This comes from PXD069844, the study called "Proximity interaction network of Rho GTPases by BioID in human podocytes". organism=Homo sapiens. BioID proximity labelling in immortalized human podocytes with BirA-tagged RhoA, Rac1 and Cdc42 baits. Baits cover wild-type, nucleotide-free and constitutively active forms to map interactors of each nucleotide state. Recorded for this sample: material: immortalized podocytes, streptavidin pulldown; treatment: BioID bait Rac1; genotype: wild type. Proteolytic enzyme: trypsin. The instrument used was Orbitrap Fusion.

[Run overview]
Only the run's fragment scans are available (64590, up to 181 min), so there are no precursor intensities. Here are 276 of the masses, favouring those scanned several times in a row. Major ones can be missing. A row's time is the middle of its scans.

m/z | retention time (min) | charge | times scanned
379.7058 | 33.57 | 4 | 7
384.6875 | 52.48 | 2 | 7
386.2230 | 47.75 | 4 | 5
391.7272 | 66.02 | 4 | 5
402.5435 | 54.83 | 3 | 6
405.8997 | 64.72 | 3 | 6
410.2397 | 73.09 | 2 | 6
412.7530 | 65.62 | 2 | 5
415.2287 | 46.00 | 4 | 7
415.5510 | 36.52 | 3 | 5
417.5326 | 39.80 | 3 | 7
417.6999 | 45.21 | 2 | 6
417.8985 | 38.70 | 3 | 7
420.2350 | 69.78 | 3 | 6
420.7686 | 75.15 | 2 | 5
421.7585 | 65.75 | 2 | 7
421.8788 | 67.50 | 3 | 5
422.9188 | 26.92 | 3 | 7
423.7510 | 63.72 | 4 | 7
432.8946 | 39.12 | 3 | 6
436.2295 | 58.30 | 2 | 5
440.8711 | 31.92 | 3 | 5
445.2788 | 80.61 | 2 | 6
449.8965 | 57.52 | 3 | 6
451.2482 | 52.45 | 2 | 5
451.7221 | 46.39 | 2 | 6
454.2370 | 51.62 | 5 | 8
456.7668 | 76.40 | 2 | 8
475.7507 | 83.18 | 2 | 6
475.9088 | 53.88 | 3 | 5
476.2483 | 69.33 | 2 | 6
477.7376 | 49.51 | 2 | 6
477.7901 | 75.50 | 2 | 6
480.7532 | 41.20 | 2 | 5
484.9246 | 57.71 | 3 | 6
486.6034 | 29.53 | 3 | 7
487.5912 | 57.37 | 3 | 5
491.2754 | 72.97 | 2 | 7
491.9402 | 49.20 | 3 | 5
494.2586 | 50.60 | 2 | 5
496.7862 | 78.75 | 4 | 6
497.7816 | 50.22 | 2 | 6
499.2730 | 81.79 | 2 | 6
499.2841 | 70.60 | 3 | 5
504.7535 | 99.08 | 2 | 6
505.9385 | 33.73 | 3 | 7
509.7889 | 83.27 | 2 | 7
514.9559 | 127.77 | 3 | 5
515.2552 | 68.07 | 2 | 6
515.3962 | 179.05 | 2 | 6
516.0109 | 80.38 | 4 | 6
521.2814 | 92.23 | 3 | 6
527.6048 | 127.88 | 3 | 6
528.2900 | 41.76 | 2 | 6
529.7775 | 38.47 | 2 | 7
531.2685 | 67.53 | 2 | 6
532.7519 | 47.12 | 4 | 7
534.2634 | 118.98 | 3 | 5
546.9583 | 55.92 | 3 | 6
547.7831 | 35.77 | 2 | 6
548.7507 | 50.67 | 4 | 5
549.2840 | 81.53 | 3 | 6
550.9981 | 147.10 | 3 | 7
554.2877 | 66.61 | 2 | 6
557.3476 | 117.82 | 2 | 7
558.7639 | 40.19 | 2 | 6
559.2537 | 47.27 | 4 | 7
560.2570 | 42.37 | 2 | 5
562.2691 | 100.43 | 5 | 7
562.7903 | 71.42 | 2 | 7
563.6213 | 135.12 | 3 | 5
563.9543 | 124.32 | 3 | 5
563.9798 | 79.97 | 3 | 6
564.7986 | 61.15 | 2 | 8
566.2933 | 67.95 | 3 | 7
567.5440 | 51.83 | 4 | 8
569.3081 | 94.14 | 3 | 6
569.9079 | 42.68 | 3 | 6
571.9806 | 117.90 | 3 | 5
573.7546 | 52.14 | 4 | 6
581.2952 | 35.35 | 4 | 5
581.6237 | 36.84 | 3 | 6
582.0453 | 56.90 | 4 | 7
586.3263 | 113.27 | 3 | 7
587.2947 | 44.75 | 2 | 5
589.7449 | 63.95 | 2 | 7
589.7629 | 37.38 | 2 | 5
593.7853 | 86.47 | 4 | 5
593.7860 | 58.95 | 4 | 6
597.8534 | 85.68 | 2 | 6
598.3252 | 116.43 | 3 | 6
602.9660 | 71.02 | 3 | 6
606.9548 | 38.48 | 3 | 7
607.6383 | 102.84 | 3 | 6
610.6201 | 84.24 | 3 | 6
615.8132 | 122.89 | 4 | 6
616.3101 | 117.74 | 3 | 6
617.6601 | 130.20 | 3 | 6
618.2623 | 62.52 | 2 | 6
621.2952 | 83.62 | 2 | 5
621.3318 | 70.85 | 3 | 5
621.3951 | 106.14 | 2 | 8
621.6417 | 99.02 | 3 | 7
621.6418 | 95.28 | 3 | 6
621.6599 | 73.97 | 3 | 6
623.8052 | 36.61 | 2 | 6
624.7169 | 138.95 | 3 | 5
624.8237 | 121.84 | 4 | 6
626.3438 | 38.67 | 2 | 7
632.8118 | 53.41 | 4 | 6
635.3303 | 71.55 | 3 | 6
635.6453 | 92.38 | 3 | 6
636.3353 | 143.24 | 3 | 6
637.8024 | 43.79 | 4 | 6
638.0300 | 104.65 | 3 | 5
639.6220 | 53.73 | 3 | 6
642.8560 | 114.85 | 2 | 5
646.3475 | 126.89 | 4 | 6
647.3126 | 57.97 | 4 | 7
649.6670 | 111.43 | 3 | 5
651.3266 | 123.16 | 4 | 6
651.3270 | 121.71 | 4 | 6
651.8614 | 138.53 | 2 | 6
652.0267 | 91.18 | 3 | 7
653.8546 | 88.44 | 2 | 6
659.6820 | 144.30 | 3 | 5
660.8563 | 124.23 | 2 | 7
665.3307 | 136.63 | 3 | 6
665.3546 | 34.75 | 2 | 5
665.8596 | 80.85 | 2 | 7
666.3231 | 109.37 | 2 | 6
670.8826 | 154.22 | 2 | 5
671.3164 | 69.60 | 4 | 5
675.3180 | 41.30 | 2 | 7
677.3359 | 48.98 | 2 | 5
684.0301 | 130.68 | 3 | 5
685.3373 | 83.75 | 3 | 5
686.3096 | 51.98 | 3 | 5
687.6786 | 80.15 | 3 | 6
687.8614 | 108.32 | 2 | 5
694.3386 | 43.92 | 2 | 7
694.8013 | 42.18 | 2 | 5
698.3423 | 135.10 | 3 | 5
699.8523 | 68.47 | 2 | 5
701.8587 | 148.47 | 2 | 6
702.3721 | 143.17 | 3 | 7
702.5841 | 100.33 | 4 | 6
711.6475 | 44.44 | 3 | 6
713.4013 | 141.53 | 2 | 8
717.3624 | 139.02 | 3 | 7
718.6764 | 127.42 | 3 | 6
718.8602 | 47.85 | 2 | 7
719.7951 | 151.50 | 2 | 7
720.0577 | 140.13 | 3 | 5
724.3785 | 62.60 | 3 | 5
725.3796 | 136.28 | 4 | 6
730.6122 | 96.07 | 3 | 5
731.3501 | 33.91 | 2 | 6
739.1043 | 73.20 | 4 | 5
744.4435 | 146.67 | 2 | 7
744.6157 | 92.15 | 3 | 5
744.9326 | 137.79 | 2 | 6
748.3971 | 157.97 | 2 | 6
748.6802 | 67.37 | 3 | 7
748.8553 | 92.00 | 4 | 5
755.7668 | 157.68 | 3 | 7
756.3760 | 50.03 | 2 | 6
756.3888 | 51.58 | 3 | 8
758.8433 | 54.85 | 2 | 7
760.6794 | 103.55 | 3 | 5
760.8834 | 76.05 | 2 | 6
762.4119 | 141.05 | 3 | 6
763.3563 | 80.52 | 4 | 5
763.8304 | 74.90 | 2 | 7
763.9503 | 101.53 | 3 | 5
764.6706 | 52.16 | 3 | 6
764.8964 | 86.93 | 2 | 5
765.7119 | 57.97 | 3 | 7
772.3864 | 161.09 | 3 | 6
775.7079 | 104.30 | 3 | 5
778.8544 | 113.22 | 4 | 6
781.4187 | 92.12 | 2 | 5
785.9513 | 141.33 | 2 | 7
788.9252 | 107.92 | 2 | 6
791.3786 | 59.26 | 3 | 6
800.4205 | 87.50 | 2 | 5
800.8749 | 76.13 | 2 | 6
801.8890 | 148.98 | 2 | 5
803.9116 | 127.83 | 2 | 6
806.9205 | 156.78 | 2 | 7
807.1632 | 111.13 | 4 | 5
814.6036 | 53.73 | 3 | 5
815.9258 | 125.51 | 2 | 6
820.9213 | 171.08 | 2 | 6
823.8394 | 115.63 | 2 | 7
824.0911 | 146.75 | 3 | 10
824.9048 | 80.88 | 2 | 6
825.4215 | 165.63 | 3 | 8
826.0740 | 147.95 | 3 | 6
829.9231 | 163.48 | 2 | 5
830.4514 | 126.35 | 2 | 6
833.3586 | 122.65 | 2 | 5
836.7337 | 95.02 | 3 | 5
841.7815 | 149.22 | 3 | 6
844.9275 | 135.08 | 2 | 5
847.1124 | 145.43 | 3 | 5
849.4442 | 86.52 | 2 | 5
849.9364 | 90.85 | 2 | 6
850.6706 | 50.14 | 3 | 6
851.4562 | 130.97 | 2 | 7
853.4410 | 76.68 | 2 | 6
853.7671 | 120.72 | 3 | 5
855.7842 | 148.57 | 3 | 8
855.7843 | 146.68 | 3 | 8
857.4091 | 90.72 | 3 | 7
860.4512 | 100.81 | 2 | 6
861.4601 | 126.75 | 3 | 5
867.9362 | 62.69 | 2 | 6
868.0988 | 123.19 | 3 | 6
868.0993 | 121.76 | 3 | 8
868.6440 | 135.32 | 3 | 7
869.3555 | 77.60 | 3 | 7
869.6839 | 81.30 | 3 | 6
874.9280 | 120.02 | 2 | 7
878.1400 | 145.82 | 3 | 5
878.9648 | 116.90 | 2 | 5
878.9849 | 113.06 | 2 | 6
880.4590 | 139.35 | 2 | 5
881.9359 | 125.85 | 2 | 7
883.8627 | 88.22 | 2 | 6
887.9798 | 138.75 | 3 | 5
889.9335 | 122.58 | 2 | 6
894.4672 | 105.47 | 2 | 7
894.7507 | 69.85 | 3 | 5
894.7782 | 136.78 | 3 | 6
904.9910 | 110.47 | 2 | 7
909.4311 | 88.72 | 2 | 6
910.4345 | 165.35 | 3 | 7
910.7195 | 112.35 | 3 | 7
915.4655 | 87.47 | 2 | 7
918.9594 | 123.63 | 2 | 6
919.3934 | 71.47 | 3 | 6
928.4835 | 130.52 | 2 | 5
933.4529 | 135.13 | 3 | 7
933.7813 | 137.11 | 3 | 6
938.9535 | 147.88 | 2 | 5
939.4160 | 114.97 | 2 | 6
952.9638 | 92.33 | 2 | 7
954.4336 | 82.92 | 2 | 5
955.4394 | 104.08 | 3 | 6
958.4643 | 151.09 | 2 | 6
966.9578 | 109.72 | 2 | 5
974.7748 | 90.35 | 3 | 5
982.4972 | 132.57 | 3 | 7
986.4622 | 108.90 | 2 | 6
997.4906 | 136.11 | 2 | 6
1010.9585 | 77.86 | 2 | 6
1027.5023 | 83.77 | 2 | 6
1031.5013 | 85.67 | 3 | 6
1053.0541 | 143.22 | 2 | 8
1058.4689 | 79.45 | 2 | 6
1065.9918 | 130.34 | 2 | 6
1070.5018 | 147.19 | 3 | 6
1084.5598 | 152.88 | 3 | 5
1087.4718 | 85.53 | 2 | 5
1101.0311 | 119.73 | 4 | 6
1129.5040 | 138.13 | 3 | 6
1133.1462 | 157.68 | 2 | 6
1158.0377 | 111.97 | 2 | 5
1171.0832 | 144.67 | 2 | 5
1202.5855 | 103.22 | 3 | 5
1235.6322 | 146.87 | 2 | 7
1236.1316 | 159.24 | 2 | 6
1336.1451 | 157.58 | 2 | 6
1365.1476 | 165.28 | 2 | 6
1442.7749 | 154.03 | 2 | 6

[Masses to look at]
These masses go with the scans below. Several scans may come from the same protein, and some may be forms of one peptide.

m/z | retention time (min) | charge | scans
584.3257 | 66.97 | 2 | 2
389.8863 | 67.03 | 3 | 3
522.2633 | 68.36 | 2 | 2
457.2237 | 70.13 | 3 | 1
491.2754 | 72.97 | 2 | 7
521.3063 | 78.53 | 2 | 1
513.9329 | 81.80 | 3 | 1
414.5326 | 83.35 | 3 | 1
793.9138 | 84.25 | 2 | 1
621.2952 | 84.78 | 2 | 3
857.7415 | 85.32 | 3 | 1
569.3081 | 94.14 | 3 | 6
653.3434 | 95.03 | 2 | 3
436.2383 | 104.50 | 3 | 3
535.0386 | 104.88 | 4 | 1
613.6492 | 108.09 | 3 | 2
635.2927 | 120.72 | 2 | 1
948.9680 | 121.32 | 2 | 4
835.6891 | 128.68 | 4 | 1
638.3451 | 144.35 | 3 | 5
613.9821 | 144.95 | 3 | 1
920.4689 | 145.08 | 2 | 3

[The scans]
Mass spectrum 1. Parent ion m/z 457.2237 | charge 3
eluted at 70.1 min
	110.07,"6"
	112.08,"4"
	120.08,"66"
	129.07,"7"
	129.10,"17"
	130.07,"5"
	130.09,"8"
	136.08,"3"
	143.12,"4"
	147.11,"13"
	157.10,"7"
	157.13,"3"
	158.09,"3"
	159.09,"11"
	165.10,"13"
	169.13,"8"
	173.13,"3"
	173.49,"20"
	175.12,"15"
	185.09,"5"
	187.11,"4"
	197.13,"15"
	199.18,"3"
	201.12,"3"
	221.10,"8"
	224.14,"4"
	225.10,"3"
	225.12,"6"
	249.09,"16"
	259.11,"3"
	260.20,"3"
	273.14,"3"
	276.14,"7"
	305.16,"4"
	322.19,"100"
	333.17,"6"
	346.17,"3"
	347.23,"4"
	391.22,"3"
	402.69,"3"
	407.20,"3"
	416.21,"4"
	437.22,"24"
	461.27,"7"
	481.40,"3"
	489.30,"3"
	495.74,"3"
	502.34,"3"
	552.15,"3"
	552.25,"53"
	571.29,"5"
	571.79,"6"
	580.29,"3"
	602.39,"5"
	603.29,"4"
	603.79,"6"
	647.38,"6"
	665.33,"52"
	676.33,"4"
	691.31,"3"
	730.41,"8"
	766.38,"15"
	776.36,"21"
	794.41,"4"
Annotation: no assignments
Shortlist: no confident match

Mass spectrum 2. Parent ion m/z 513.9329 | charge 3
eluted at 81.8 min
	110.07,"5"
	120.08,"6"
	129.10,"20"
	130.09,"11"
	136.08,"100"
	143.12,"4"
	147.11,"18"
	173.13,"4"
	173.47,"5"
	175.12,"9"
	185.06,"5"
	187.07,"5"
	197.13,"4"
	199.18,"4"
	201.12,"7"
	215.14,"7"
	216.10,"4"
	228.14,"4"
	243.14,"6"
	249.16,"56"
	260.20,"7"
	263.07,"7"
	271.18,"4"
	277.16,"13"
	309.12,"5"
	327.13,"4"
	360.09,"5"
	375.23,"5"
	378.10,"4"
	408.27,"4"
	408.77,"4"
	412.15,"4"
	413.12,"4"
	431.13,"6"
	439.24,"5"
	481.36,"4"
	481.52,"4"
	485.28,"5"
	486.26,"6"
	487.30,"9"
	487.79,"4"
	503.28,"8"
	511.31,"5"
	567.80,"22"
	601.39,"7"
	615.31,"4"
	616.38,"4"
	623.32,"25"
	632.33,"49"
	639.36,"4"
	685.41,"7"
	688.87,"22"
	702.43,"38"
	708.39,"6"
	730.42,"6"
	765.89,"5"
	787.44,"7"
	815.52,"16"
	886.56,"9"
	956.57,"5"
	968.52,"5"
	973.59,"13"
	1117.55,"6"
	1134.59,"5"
Annotation: 147.11 = y1 | 260.20 = y2 | 601.39 = y5 | 702.43 = y6 | 815.52 = y7 | 408.27 = y7^2 | 886.56 = y8 | 973.59 = y9 | 487.30 = y9^2 | 1134.59 = y10 | 567.80 = y10^2 | 632.33 = y11^2 | 688.87 = y12^2 | 277.16 = b2 | 129.10 = y1-18 | 130.09 = y1-17 | 685.41 = y6-17 | 956.57 = y9-17 | 1117.55 = y10-17 | 623.32 = y11-18^2 | 249.16 = a2 | 197.13 = LT-18 internal | 215.14 = LT internal | 243.14 = LE internal | 360.09 = EC(cm)S-18 internal | 378.10 = EC(cm)S internal | 136.08 = imm(Y) | 408.77 = y7^2 13C
Shortlist:
1. YLEC(cm)SALTQRGLK (confidence 0.99)
Source protein: Ras-related C3 botulinum toxin substrate 1 (RAC1, P63000) (or a close relative)

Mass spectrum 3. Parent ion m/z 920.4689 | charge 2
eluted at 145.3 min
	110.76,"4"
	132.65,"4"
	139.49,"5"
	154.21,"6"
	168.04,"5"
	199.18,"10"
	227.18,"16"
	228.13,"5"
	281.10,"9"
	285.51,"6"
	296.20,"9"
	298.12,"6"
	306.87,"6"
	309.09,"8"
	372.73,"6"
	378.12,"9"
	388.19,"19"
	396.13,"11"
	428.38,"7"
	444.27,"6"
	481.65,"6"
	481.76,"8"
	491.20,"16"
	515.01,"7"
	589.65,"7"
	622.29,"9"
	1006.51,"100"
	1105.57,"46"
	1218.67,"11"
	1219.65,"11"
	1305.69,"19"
Annotation: 1006.51 = y9 | 1105.57 = y10 | 1305.69 = y12 | 227.18 = b2 | 388.19 = b3 | 622.29 = b5 | 199.18 = a2 | 281.10 = C(cm)F-28 internal | 309.09 = C(cm)F internal | 396.13 = C(cm)FS internal
Shortlist:
1. LIC(cm)FSLVSPASFENVR (confidence 0.90)
Source protein: Ras-related C3 botulinum toxin substrate 1 (RAC1, P63000) (or a close relative)

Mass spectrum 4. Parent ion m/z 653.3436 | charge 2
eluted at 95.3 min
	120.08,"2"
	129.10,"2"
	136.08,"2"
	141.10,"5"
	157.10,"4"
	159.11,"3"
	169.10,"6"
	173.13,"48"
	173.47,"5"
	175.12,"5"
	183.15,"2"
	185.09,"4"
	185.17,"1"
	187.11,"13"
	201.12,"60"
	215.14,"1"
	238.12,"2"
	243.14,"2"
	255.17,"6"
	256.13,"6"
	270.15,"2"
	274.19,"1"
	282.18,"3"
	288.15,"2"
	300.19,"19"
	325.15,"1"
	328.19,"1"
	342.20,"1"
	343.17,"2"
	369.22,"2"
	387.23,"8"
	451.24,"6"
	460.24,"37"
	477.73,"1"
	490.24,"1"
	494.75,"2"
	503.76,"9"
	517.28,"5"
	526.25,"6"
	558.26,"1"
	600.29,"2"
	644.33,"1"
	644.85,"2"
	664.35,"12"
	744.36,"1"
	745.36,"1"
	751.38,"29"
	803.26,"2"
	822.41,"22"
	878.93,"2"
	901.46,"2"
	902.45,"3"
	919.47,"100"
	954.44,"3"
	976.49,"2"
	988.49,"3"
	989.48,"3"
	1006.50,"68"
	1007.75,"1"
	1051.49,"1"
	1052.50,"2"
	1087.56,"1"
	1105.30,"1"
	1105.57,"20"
Annotation: 175.12 = y1 | 274.19 = y2 | 517.28 = y4 | 664.35 = y5 | 751.38 = y6 | 822.41 = y7 | 919.47 = y8 | 460.24 = y8^2 | 1006.50 = y9 | 503.76 = y9^2 | 1105.57 = y10 | 201.12 = b2 | 300.19 = b3 | 387.23 = b4 | 901.46 = y8-18 | 902.45 = y8-17 | 451.24 = y8-18^2 | 988.49 = y9-18 | 989.48 = y9-17 | 494.75 = y9-18^2 | 1087.56 = y10-18 | 282.18 = b3-18 | 369.22 = b4-18 | 173.13 = a2 | 141.10 = PA-28 internal | 157.10 = SP-28 internal | 159.11 = VS-28 internal | 169.10 = PA internal | 185.09 = SP internal | 187.11 = VS internal | 238.12 = SPA-18 internal | 256.13 = SPA internal | 325.15 = ENV-18 internal | 343.17 = ENV internal | 490.24 = FENV internal | 120.08 = imm(F)
Shortlist:
1. SLVSPASFENVR (confidence 0.99)
Source protein: Ras-related C3 botulinum toxin substrate 1 (RAC1, P63000) (or a close relative)

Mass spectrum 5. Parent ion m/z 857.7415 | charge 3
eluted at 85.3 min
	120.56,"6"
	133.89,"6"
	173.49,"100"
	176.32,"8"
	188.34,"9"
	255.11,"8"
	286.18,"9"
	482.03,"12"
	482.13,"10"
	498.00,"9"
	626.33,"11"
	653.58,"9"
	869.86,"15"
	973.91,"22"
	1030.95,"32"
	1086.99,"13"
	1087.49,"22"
Annotation: 869.86 = y16^2 | 973.91 = y18^2 | 1086.99 = y20^2 | 286.18 = b3 | 1087.49 = y20^2 13C
Shortlist:
1. TAILLLAHGSRDEVNETC(cm)GEGDGR (confidence 0.60)
Source protein: Arf-GAP with GTPase, ANK repeat and PH domain-containing protein 1 (AGAP1, Q9UPQ3), if the peptide is right

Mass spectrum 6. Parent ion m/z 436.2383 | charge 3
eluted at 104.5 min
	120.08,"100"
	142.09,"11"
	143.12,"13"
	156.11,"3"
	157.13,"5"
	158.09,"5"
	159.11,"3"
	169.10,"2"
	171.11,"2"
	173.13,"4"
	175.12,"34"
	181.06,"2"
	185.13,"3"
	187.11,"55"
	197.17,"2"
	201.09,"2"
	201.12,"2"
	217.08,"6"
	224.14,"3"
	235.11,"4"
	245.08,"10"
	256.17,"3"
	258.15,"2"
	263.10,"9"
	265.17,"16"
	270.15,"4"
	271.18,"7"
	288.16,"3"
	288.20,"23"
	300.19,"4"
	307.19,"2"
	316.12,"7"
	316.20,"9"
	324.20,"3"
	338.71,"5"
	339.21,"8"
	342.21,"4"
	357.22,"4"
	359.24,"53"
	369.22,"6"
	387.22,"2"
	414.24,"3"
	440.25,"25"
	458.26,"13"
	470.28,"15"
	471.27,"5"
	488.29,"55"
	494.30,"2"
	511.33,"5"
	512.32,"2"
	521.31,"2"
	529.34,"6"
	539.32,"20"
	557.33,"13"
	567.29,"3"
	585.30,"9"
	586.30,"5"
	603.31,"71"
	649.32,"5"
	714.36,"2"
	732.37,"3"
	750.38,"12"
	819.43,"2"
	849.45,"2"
Annotation: 175.12 = y1 | 288.20 = y2 | 359.24 = y3 | 488.29 = y4 | 603.31 = y5 | 750.38 = y6 | 849.45 = y7 | 171.11 = b2 | 357.22 = b3 | 458.26 = b4 | 557.33 = b5 | 819.43 = b7 | 158.09 = y1-17 | 271.18 = y2-17 | 342.21 = y3-17 | 470.28 = y4-18 | 585.30 = y5-18 | 732.37 = y6-18 | 339.21 = b3-18 | 440.25 = b4-18 | 539.32 = b5-18 | 143.12 = a2 | 529.34 = a5 | 157.13 = AI-28 internal | 173.13 = TV-28 internal | 185.13 = AI internal | 201.09 = EA internal | 201.12 = TV internal | 217.08 = DE-28 internal | 235.11 = FD-28 internal | 245.08 = DE internal | 263.10 = FD internal | 270.15 = K(cm)T-18 internal | 288.16 = K(cm)T internal | 300.19 = LK(cm) internal | 316.12 = DEA internal | 369.22 = K(cm)TV-18 internal | 387.22 = K(cm)TV internal | 120.08 = imm(F)
Shortlist:
1. GLK(cm)TVFDEAIR (confidence 0.75)
Source protein: Ras-related C3 botulinum toxin substrate 1 (RAC1, P63000) (or a close relative), if the peptide is right

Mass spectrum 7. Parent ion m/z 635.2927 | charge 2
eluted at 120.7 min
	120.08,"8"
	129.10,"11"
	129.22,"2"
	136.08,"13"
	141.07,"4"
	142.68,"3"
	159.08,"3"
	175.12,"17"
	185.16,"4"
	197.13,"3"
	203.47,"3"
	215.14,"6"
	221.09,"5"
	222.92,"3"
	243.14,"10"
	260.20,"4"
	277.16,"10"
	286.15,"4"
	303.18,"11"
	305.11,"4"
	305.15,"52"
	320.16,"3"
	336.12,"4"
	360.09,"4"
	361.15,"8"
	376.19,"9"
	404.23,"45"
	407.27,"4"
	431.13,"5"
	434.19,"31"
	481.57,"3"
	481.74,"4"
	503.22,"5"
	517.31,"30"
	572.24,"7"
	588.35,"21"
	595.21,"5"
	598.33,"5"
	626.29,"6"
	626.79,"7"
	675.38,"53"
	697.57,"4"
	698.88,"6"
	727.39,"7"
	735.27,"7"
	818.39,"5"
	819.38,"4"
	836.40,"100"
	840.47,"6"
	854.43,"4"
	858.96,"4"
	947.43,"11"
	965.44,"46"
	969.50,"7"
Annotation: 175.12 = y1 | 303.18 = y2 | 404.23 = y3 | 517.31 = y4 | 588.35 = y5 | 675.38 = y6 | 836.40 = y7 | 965.44 = y8 | 305.15 = b2 | 434.19 = b3 | 595.21 = b4 | 286.15 = y2-17 | 818.39 = y7-18 | 819.38 = y7-17 | 947.43 = y8-18 | 735.27 = b6-18 | 277.16 = a2 | 626.29 = parent-18^2 | 141.07 = SA-18 internal | 159.08 = SA internal | 197.13 = LT-18 internal | 215.14 = LT internal | 243.14 = LE internal | 136.08 = imm(Y) | 626.79 = parent-18^2 13C
Shortlist:
1. (fo)-YLEC(cm)SALTQR (confidence 0.90)
Source protein: Ras-related C3 botulinum toxin substrate 1 (RAC1, P63000) (or a close relative)

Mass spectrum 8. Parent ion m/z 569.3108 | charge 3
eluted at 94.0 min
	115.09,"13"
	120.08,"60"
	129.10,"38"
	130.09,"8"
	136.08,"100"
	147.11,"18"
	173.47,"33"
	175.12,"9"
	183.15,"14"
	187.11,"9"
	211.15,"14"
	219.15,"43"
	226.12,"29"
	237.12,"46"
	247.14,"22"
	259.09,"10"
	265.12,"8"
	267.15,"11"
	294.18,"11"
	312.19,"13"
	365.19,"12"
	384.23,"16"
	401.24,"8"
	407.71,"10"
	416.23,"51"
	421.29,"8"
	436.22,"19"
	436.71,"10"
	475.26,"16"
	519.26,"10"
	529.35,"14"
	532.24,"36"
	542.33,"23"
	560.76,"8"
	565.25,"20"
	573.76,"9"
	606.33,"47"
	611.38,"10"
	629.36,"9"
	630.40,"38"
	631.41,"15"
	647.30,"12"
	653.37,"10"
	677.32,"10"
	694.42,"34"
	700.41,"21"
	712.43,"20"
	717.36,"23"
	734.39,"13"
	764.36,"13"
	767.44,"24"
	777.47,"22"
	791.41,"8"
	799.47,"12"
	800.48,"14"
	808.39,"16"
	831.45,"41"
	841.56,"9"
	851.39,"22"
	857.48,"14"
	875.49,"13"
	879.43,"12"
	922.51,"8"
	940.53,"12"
Annotation: 147.11 = y1 | 365.19 = y3 | 436.22 = y4 | 606.33 = y6 | 734.39 = y7 | 831.45 = y8 | 416.23 = y8^2 | 401.24 = b3 | 611.38 = b5 | 712.43 = b6 | 875.49 = b7 | 129.10 = y1-18 | 130.09 = y1-17 | 542.33 = y6-64 | 717.36 = y7-17 | 767.44 = y8-64 | 384.23 = y8-64^2 | 407.71 = y8-17^2 | 694.42 = b6-18 | 857.48 = b7-18 | 294.18 = LTP-18 internal | 312.19 = LTP internal | 475.26 = PITY internal | 136.08 = imm(Y)
Shortlist:
1. K(cm)LTPITYPQGLAM(ox)AK (confidence 0.75)
Source protein: Ras-related C3 botulinum toxin substrate 1 (RAC1, P63000), if the peptide is right

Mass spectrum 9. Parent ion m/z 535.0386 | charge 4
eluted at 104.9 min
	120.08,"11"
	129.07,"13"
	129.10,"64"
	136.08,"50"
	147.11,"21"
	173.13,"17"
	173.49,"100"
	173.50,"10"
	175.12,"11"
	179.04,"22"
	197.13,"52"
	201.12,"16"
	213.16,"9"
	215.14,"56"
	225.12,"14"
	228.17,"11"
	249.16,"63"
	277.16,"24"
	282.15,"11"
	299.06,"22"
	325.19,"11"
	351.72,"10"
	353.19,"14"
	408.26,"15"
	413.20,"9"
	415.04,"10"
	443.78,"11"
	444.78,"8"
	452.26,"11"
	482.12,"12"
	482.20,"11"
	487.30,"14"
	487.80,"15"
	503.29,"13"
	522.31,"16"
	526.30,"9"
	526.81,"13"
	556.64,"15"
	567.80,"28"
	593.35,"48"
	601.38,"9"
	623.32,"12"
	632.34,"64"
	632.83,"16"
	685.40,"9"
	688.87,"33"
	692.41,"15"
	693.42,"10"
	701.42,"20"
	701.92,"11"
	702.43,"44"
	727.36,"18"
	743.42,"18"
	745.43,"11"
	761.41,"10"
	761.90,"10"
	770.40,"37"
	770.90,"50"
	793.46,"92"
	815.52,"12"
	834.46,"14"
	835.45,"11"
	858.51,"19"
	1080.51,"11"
Relative to scan 2, this peptide measures about 597.35 Da heavier. Recurring here: that scan's y1, y5, y6, y7, y7^2, y9^2, y10^2 and y12^2.
Annotation: 147.11 = y1 | 601.38 = y5 | 702.43 = y6 | 351.72 = y6^2 | 815.52 = y7 | 408.26 = y7^2 | 443.78 = y8^2 | 487.30 = y9^2 | 567.80 = y10^2 | 688.87 = y12^2 | 770.40 = y13^2 | 834.46 = y14^2 | 556.64 = y14^3 | 632.34 = y17^3 | 761.41 = b7 | 129.10 = y1-18 | 685.40 = y6-17 | 623.32 = y11-18^2 | 761.90 = y13-17^2 | 225.12 = b2-18 | 282.15 = b3-18 | 353.19 = b4-18 | 452.26 = b5-18 | 743.42 = b7-18 | 215.14 = a2 | 136.08 = imm(Y) | 487.80 = y9^2 13C | 770.90 = y13^2 13C
Shortlist:
1. EIGAVKYLEC(cm)SALTQRGLK (confidence 0.99)
Source protein: Ras-related C3 botulinum toxin substrate 1 (RAC1, P63000)

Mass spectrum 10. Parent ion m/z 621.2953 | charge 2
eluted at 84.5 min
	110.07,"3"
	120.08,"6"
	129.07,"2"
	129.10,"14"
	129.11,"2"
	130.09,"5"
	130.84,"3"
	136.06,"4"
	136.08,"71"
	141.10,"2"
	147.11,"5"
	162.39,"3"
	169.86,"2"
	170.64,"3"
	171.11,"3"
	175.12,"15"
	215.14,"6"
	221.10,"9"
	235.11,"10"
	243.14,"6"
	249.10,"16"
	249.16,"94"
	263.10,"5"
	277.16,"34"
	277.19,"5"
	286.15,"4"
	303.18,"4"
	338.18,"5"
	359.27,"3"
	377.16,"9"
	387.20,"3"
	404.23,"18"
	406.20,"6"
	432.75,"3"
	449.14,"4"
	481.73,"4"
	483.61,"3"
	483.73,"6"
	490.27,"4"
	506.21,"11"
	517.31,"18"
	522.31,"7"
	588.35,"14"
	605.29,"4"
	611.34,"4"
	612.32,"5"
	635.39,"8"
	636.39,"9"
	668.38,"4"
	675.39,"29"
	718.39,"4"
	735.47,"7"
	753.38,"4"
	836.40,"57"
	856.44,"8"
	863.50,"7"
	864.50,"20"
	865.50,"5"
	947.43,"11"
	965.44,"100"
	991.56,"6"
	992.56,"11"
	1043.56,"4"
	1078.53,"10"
Compared with scan 7, this peptide measures about 27.99 Da lighter. Shared peaks include scan 7's y1, y2, y3, y4, y5, y6, y7 and y8. Moved by the same mass: scan 7's b2 to 277.16, b3 to 406.20.
Annotation: 175.12 = y1 | 303.18 = y2 | 404.23 = y3 | 517.31 = y4 | 588.35 = y5 | 675.39 = y6 | 836.40 = y7 | 965.44 = y8 | 1078.53 = y9 | 277.16 = b2 | 406.20 = b3 | 286.15 = y2-17 | 387.20 = y3-17 | 947.43 = y8-18 | 249.16 = a2 | 215.14 = LT internal | 243.14 = LE internal | 136.08 = imm(Y)
Shortlist:
1. YLEC(cm)SALTQR (confidence 0.99)
Source protein: Ras-related C3 botulinum toxin substrate 1 (RAC1, P63000) (or a close relative)

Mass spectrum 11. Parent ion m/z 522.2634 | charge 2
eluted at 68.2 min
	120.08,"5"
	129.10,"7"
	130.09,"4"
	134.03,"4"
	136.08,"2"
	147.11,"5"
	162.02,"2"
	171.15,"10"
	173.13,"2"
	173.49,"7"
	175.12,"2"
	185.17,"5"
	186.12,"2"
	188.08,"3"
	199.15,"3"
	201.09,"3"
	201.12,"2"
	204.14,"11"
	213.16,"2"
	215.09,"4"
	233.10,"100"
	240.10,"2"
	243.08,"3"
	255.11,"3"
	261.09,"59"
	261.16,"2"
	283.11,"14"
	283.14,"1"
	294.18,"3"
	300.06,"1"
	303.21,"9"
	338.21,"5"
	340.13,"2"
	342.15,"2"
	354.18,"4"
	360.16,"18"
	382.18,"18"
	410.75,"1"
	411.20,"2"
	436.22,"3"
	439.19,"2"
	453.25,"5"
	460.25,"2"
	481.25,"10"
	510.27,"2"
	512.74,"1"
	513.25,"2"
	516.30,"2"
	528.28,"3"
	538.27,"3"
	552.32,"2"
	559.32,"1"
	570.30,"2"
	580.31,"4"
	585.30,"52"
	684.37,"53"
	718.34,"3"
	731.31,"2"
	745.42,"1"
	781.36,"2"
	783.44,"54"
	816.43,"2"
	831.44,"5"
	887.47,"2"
Annotation: 147.11 = y1 | 204.14 = y2 | 303.21 = y3 | 528.28 = y6 | 585.30 = y7 | 684.37 = y8 | 783.44 = y9 | 261.09 = b2 | 360.16 = b3 | 129.10 = y1-18 | 130.09 = y1-17 | 186.12 = y2-18 | 510.27 = y6-18 | 243.08 = b2-18 | 342.15 = b3-18 | 134.03 = a1 | 233.10 = a2 | 171.15 = VV-28 internal | 199.15 = VV internal | 283.11 = GD(-h2o)GA internal
Shortlist:
1. C(cm)VVVGD(-h2o)GAVGK (confidence 0.85)
Source protein: Ras-related C3 botulinum toxin substrate 1 (RAC1, P63000) (or a close relative)

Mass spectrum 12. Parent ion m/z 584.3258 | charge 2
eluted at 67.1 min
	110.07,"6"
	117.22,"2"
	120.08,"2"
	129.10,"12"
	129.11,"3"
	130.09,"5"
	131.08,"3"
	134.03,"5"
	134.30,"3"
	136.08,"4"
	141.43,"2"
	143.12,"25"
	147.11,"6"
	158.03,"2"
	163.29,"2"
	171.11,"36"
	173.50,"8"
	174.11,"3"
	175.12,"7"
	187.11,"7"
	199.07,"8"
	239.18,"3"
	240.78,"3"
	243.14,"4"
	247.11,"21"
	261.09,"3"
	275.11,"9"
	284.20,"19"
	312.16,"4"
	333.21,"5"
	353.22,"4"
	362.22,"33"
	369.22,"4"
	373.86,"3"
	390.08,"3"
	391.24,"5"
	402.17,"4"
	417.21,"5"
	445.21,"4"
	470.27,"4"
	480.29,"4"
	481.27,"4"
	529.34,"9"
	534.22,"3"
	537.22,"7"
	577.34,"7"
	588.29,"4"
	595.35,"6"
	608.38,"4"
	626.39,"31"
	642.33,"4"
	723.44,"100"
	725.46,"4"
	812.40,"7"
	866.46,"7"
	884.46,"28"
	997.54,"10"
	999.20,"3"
Annotation: 147.11 = y1 | 333.21 = y2 | 529.34 = y4 | 626.39 = y5 | 723.44 = y6 | 362.22 = y6^2 | 884.46 = y7 | 997.54 = y8 | 171.11 = b2 | 284.20 = b3 | 445.21 = b4 | 129.10 = y1-18 | 130.09 = y1-17 | 143.12 = a2 | 247.11 = LC(cm)-28 internal | 275.11 = LC(cm) internal | 391.24 = PPPV internal | 577.34 = PPPVK(cm) internal
Shortlist:
1. AVLC(cm)PPPVK(cm)K (confidence 0.75)
Source protein: Ras-related C3 botulinum toxin substrate 1 (RAC1, P63000) (or a close relative), if the peptide is right

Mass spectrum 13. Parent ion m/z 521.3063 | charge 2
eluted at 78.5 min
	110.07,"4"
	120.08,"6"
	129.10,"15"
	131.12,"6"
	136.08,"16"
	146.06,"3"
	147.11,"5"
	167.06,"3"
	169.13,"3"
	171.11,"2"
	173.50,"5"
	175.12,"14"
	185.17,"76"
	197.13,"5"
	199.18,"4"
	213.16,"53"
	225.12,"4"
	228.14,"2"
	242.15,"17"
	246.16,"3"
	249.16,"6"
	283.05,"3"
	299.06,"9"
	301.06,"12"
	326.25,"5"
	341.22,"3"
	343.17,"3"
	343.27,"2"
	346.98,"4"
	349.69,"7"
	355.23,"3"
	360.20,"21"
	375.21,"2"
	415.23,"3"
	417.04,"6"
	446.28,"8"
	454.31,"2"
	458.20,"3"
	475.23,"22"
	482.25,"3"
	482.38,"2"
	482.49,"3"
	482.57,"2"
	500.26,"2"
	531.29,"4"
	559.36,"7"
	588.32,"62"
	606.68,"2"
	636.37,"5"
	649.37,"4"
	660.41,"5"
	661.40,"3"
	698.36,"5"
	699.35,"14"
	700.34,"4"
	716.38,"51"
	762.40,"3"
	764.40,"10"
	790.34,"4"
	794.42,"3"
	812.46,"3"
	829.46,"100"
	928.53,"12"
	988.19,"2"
Annotation: 175.12 = y1 | 246.16 = y2 | 360.20 = y3 | 475.23 = y4 | 588.32 = y5 | 716.38 = y6 | 829.46 = y7 | 415.23 = y7^2 | 928.53 = y8 | 213.16 = b2 | 326.25 = b3 | 454.31 = b4 | 343.17 = y3-17 | 458.20 = y4-17 | 698.36 = y6-18 | 699.35 = y6-17 | 349.69 = y6-18^2 | 185.17 = a2 | 242.15 = LQ internal | 341.22 = VLQ internal
Shortlist:
1. IVLQIDNAR (confidence 0.99)
Source protein: Keratin, type I cytoskeletal 18 (KRT18, P05783) (or a close relative)

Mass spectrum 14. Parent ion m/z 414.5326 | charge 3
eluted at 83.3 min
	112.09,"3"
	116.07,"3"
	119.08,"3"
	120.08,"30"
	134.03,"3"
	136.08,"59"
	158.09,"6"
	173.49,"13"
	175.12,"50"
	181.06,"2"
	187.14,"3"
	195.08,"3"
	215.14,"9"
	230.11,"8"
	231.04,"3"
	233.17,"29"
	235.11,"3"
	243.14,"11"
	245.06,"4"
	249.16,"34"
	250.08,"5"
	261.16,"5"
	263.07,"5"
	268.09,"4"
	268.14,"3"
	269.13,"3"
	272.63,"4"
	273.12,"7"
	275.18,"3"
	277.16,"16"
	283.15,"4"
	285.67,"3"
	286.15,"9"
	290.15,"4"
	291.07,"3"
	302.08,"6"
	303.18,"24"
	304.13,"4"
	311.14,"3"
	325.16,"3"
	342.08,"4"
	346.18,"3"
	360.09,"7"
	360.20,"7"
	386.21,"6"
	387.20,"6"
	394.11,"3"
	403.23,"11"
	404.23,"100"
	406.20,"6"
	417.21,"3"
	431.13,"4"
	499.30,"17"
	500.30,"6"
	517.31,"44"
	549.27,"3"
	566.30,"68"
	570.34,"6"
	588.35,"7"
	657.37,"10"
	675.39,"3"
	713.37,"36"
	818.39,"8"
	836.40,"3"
The same neutral mass as scan 10, at another charge. Shared peaks include that scan's b3, y1, y2, y3, y4, y5, y6 and y7.
Annotation: 175.12 = y1 | 303.18 = y2 | 404.23 = y3 | 517.31 = y4 | 588.35 = y5 | 675.39 = y6 | 836.40 = y7 | 277.16 = b2 | 406.20 = b3 | 158.09 = y1-17 | 286.15 = y2-17 | 387.20 = y3-17 | 499.30 = y4-18 | 570.34 = y5-18 | 285.67 = y5-18^2 | 657.37 = y6-18 | 818.39 = y7-18 | 249.16 = a2 | 187.14 = LT-28 internal | 215.14 = LT internal | 230.11 = TQ internal | 243.14 = LE internal | 263.07 = EC(cm)-28 internal | 291.07 = EC(cm) internal | 112.09 = imm(R-17) | 136.08 = imm(Y)
Shortlist:
1. YLEC(cm)SALTQR (confidence 0.99)
Source protein: Ras-related C3 botulinum toxin substrate 1 (RAC1, P63000) (or a close relative)

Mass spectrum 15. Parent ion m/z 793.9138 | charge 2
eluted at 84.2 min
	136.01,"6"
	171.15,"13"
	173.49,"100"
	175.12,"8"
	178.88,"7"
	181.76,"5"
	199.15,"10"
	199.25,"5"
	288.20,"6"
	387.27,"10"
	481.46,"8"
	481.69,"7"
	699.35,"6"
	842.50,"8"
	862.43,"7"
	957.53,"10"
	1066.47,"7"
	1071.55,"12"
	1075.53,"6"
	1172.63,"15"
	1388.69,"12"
Annotation: 175.12 = y1 | 288.20 = y2 | 387.27 = y3 | 842.50 = y5 | 957.53 = y6 | 1071.55 = y7 | 1172.63 = y8 | 1388.69 = y10 | 199.15 = b2 | 171.15 = a2
Shortlist:
1. VVSETNDTK(bio)VLR (confidence 0.90)
Source protein: Keratin, type I cytoskeletal 18 (KRT18, P05783) (or a close relative)

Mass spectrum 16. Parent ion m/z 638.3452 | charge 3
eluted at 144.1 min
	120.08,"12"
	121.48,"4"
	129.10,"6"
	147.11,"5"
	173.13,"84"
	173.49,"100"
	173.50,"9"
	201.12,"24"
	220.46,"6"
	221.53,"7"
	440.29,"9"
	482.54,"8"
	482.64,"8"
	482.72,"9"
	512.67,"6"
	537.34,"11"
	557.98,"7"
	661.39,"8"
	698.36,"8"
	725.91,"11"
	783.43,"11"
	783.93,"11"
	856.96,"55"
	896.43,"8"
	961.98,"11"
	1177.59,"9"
Annotation: 147.11 = y1 | 440.29 = y4 | 537.34 = y5 | 698.36 = y6 | 661.39 = y12^2 | 725.91 = y13^2 | 783.43 = y14^2 | 856.96 = y15^2 | 201.12 = b2 | 129.10 = y1-18 | 173.13 = a2 | 120.08 = imm(F) | 783.93 = y14^2 13C
Shortlist:
1. TVFDEAIRAVLC(cm)PPPVK (confidence 0.99)
Source protein: Ras-related C3 botulinum toxin substrate 1 (RAC1, P63000) (or a close relative)

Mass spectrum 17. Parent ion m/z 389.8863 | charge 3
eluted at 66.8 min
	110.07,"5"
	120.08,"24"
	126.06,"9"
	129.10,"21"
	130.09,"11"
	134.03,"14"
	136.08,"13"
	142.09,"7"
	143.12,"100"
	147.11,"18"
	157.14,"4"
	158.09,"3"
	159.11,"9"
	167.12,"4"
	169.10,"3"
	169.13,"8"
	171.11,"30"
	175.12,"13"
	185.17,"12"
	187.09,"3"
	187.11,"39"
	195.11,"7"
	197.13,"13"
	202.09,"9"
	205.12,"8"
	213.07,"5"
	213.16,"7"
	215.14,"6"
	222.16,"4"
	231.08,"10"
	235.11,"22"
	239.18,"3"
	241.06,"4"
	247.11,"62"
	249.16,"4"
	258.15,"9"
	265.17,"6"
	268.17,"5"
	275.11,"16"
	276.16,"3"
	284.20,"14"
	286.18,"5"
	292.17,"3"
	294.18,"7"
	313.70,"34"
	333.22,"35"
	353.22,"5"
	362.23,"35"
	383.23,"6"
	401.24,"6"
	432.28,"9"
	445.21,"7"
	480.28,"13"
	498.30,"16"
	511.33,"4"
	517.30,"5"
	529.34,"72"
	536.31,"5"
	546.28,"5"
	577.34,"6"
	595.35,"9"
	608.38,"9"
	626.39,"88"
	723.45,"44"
Annotation: 147.11 = y1 | 333.22 = y2 | 432.28 = y3 | 529.34 = y4 | 265.17 = y4^2 | 626.39 = y5 | 313.70 = y5^2 | 723.45 = y6 | 362.23 = y6^2 | 171.11 = b2 | 284.20 = b3 | 445.21 = b4 | 129.10 = y1-18 | 130.09 = y1-17 | 511.33 = y4-18 | 143.12 = a2 | 167.12 = PP-28 internal | 169.13 = PV-28 internal | 185.17 = VL-28 internal | 195.11 = PP internal | 197.13 = PV internal | 213.16 = VL internal | 247.11 = LC(cm)-28 internal | 275.11 = LC(cm) internal | 286.18 = VK(cm) internal | 292.17 = PPP internal | 294.18 = PPV internal | 383.23 = PVK(cm) internal | 480.28 = PPVK(cm) internal | 577.34 = PPPVK(cm) internal
Shortlist:
1. AVLC(cm)PPPVK(cm)K (confidence 0.75)
Source protein: Ras-related C3 botulinum toxin substrate 1 (RAC1, P63000) (or a close relative), if the peptide is right

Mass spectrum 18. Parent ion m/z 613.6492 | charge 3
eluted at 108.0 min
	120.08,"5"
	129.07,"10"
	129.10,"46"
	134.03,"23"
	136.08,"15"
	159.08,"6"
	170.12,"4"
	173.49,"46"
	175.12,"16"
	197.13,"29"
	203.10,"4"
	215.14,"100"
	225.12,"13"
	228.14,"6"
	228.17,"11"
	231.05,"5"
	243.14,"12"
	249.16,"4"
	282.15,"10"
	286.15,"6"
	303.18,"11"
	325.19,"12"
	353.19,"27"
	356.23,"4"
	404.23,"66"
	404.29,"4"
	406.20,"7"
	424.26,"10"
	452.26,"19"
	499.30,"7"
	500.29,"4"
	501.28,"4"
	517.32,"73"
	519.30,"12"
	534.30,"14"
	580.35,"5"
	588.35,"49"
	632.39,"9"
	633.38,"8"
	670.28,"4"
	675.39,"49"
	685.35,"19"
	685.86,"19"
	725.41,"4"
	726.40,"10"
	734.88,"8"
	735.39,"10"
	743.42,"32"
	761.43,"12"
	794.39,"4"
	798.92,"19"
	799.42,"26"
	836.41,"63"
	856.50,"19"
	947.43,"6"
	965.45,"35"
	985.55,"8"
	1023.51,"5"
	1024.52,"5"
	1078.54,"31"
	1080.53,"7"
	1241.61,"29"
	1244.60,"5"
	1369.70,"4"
Relative to scan 9, the neutral mass is about 298.20 Da lighter. Shared peaks include scan 9's b7. Shifted by that mass, divided by the ion's charge: scan 9's y5 to 303.18 (y2 here), y6 to 404.23 (y3 here), y7 to 517.32 (y4 here), y14^2 to 685.35 (y11^2 here).
Annotation: 175.12 = y1 | 303.18 = y2 | 404.23 = y3 | 517.32 = y4 | 588.35 = y5 | 675.39 = y6 | 836.41 = y7 | 965.45 = y8 | 1078.54 = y9 | 1241.61 = y10 | 1369.70 = y11 | 685.35 = y11^2 | 734.88 = y12^2 | 798.92 = y14^2 | 243.14 = b2 | 761.43 = b7 | 286.15 = y2-17 | 499.30 = y4-18 | 500.29 = y4-17 | 947.43 = y8-18 | 225.12 = b2-18 | 282.15 = b3-18 | 353.19 = b4-18 | 452.26 = b5-18 | 580.35 = b6-18 | 743.42 = b7-18 | 856.50 = b8-18 | 985.55 = b9-18 | 215.14 = a2 | 129.07 = GA internal | 159.08 = SA internal | 228.14 = GAV internal | 228.17 = VK internal | 356.23 = GAVK internal | 406.20 = YLE internal | 534.30 = KYLE internal | 136.08 = imm(Y) | 685.86 = y11^2 13C | 799.42 = y14^2 13C
Shortlist:
1. EIGAVKYLEC(cm)SALTQR (confidence 0.99)
Source protein: Ras-related C3 botulinum toxin substrate 1 (RAC1, P63000)

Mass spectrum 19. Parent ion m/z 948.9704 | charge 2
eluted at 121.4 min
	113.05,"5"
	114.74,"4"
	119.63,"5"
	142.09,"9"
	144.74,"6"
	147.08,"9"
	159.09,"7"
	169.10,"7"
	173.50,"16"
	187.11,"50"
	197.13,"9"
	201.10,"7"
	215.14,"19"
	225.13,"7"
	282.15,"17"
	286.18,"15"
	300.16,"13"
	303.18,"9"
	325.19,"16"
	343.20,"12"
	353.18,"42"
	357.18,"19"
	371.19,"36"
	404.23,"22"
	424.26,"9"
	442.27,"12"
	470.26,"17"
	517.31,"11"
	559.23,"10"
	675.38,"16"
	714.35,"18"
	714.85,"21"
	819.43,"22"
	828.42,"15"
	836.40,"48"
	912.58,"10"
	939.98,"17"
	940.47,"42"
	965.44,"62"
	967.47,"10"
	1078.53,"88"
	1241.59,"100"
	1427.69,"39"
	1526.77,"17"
Relative to scan 18, the neutral mass is about 58.00 Da heavier. The peaks in common include that scan's y2, y3, y4, y6, y7, y8, y9 and y10. Moved by the same mass, divided by the ion's charge: scan 18's b7 to 819.43, y11 to 1427.69, y11^2 to 714.35.
Annotation: 303.18 = y2 | 404.23 = y3 | 517.31 = y4 | 675.38 = y6 | 836.40 = y7 | 965.44 = y8 | 1078.53 = y9 | 1241.59 = y10 | 1427.69 = y11 | 714.35 = y11^2 | 1526.77 = y12 | 300.16 = b3 | 371.19 = b4 | 470.26 = b5 | 819.43 = b7 | 225.13 = b2-18 | 282.15 = b3-18 | 353.18 = b4-18 | 215.14 = a2 | 343.20 = a4 | 442.27 = a5 | 939.98 = parent-18^2 | 940.47 = parent-17^2 | 286.18 = VK(cm) internal | 714.85 = y11^2 13C
Shortlist:
1. EIGAVK(cm)YLEC(cm)SALTQR (confidence 0.75)
Source protein: Ras-related C3 botulinum toxin substrate 1 (RAC1, P63000), if the peptide is right

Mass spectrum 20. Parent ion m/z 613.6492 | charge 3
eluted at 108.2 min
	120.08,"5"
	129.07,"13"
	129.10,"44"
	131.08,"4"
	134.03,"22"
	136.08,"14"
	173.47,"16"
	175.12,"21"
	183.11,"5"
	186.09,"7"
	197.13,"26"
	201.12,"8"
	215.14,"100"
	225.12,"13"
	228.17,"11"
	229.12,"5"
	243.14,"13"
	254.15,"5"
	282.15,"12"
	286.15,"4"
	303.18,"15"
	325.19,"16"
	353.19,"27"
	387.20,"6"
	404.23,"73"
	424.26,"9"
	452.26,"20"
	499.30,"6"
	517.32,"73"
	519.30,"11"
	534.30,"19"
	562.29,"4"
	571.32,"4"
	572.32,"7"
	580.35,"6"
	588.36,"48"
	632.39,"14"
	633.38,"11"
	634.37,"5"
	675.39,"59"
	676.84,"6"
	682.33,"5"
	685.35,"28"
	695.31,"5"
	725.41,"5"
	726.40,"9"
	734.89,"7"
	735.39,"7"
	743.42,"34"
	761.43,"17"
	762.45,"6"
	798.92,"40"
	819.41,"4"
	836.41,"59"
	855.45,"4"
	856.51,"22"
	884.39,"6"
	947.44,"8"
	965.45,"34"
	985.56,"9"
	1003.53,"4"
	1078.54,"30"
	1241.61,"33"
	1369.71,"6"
Same precursor as scan 18 and at about the same time. The peaks in common include scan 18's y7, y8, y9, y10, y11, y11^2, y12^2 and y14^2.
Annotation: 175.12 = y1 | 303.18 = y2 | 404.23 = y3 | 517.32 = y4 | 588.36 = y5 | 675.39 = y6 | 836.41 = y7 | 965.45 = y8 | 1078.54 = y9 | 1241.61 = y10 | 1369.71 = y11 | 685.35 = y11^2 | 734.89 = y12^2 | 798.92 = y14^2 | 855.45 = y15^2 | 243.14 = b2 | 761.43 = b7 | 286.15 = y2-17 | 387.20 = y3-17 | 499.30 = y4-18 | 571.32 = y5-17 | 947.44 = y8-18 | 676.84 = y11-17^2 | 225.12 = b2-18 | 282.15 = b3-18 | 353.19 = b4-18 | 452.26 = b5-18 | 580.35 = b6-18 | 743.42 = b7-18 | 856.51 = b8-18 | 985.56 = b9-18 | 215.14 = a2 | 129.07 = GA internal | 228.17 = VK internal | 534.30 = KYLE internal | 136.08 = imm(Y) | 735.39 = y12^2 13C
Shortlist:
1. EIGAVKYLEC(cm)SALTQR (confidence 0.99)
Source protein: Ras-related C3 botulinum toxin substrate 1 (RAC1, P63000)

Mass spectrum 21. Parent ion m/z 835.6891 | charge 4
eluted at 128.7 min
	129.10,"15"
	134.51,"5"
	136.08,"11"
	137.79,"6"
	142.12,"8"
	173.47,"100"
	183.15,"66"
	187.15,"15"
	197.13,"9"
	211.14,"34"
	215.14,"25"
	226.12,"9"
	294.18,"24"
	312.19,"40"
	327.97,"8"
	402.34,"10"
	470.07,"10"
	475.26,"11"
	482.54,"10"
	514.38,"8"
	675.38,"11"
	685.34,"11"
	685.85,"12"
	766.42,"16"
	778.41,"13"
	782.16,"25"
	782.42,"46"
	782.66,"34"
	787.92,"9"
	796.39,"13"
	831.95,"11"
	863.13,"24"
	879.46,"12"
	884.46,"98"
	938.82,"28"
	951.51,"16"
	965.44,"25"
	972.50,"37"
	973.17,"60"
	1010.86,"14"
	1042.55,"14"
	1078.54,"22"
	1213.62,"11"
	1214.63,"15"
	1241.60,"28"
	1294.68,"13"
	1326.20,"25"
Relative to scan 18, this peptide measures about 1500.80 Da heavier. Recurring here: scan 18's y6, y8, y9, y10 and y11^2.
Annotation: 675.38 = y6 | 965.44 = y8 | 1078.54 = y9 | 1241.60 = y10 | 685.34 = y11^2 | 1213.62 = y22^2 | 1326.20 = y24^2 | 884.46 = y24^3 | 938.82 = y25^3 | 972.50 = y26^3 | 1042.55 = y28^3 | 782.16 = y28^4 | 215.14 = b2 | 312.19 = b3 | 197.13 = b2-18 | 294.18 = b3-18 | 187.15 = a2 | 475.26 = PITY internal | 136.08 = imm(Y) | 685.85 = y11^2 13C | 782.42 = y28^4 13C | 782.66 = y28^4 13C2
Shortlist:
1. LTPITYPQGLAM(ox)AKEIGAVKYLEC(cm)SALTQR (confidence 0.90)
Source protein: Ras-related C3 botulinum toxin substrate 1 (RAC1, P63000)

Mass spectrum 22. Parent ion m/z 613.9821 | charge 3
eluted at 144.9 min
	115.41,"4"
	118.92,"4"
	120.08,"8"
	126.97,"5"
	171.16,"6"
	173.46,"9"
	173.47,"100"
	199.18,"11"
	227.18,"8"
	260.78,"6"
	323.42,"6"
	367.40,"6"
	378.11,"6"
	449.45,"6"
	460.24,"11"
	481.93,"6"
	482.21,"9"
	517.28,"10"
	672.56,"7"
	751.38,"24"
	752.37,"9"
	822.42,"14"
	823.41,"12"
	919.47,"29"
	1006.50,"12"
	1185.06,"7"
Relative to scan 4, this peptide measures about 534.25 Da heavier. Shared peaks include that scan's y4, y6, y7, y8, y8^2 and y9.
Annotation: 517.28 = y4 | 751.38 = y6 | 822.42 = y7 | 919.47 = y8 | 460.24 = y8^2 | 1006.50 = y9 | 227.18 = b2 | 199.18 = a2 | 120.08 = imm(F)
Shortlist:
1. LIC(cm)FSLVSPASFENVR (confidence 0.90)
Source protein: Ras-related C3 botulinum toxin substrate 1 (RAC1, P63000) (or a close relative)

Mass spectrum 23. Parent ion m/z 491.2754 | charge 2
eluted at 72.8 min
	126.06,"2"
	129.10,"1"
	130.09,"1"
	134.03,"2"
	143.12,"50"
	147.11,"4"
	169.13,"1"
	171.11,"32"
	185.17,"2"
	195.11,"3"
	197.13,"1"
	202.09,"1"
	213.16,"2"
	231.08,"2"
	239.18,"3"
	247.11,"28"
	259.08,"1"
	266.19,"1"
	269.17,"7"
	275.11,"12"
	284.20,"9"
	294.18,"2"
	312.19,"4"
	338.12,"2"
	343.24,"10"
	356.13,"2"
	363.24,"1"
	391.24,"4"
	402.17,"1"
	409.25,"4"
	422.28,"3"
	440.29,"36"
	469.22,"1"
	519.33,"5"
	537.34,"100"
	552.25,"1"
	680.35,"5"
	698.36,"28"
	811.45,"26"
Against scan 16, the neutral mass is about 931.48 Da lighter. Recurring here: that scan's y1, y4, y5 and y6.
Annotation: 147.11 = y1 | 343.24 = y3 | 440.29 = y4 | 537.34 = y5 | 269.17 = y5^2 | 698.36 = y6 | 811.45 = y7 | 171.11 = b2 | 284.20 = b3 | 129.10 = y1-18 | 130.09 = y1-17 | 422.28 = y4-18 | 266.19 = b3-18 | 143.12 = a2 | 169.13 = PV-28 internal | 185.17 = VL-28 internal | 195.11 = PP internal | 197.13 = PV internal | 213.16 = VL internal | 231.08 = C(cm)P-28 internal | 247.11 = LC(cm)-28 internal | 259.08 = C(cm)P internal | 275.11 = LC(cm) internal | 294.18 = PPV internal | 356.13 = C(cm)PP internal | 391.24 = PPPV internal | 469.22 = LC(cm)PP internal
Shortlist:
1. AVLC(cm)PPPVK (confidence 0.99)
Source protein: Ras-related C3 botulinum toxin substrate 1 (RAC1, P63000) (or a close relative)

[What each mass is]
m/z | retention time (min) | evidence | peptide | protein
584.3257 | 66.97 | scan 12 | AVLC(cm)PPPVK(cm)K (uncertain) | RAC1 (or a close relative), if the peptide is right
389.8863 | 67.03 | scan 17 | AVLC(cm)PPPVK(cm)K (uncertain) | RAC1 (or a close relative), if the peptide is right
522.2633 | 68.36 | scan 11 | C(cm)VVVGD(-h2o)GAVGK | RAC1 (or a close relative)
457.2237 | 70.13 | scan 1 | no label | -
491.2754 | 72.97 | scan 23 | AVLC(cm)PPPVK | RAC1 (or a close relative)
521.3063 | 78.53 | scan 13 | IVLQIDNAR | KRT18 (or a close relative)
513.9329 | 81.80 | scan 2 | YLEC(cm)SALTQRGLK | RAC1 (or a close relative)
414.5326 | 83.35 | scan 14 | YLEC(cm)SALTQR | RAC1 (or a close relative)
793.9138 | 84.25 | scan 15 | VVSETNDTK(bio)VLR | KRT18 (or a close relative)
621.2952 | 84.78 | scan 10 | YLEC(cm)SALTQR | RAC1 (or a close relative)
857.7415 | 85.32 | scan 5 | TAILLLAHGSRDEVNETC(cm)GEGDGR (uncertain) | AGAP1, if the peptide is right
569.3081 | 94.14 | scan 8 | K(cm)LTPITYPQGLAM(ox)AK (uncertain) | RAC1, if the peptide is right
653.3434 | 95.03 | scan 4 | SLVSPASFENVR | RAC1 (or a close relative)
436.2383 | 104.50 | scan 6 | GLK(cm)TVFDEAIR (uncertain) | RAC1 (or a close relative), if the peptide is right
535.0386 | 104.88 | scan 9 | EIGAVKYLEC(cm)SALTQRGLK | RAC1
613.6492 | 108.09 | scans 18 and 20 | EIGAVKYLEC(cm)SALTQR | RAC1
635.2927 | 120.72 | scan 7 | (fo)-YLEC(cm)SALTQR | RAC1 (or a close relative)
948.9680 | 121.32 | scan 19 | EIGAVK(cm)YLEC(cm)SALTQR (uncertain) | RAC1, if the peptide is right
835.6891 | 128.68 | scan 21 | LTPITYPQGLAM(ox)AKEIGAVKYLEC(cm)SALTQR | RAC1
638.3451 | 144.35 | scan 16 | TVFDEAIRAVLC(cm)PPPVK | RAC1 (or a close relative)
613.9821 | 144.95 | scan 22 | LIC(cm)FSLVSPASFENVR | RAC1 (or a close relative)
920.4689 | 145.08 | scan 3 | LIC(cm)FSLVSPASFENVR | RAC1 (or a close relative)

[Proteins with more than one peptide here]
- Scans 2, 3, 4, 7, 9, 10, 11, 14, 16, 18, 20, 21, 22 and 23: 10 peptides of Ras-related C3 botulinum toxin substrate 1 (RAC1, P63000). These scans cover residues 6-16, 79-94 and 134-183 of its 192 residues. 7 of the peptides could also come from a close relative. Scans 6, 8, 12, 17 and 19 may belong here too.
- Scans 13 and 15: 2 peptides of Keratin, type I cytoskeletal 18 (KRT18, P05783). These scans cover residues 150-158 and 418-429 of its 430 residues. 1 of the peptides could also come from a close relative.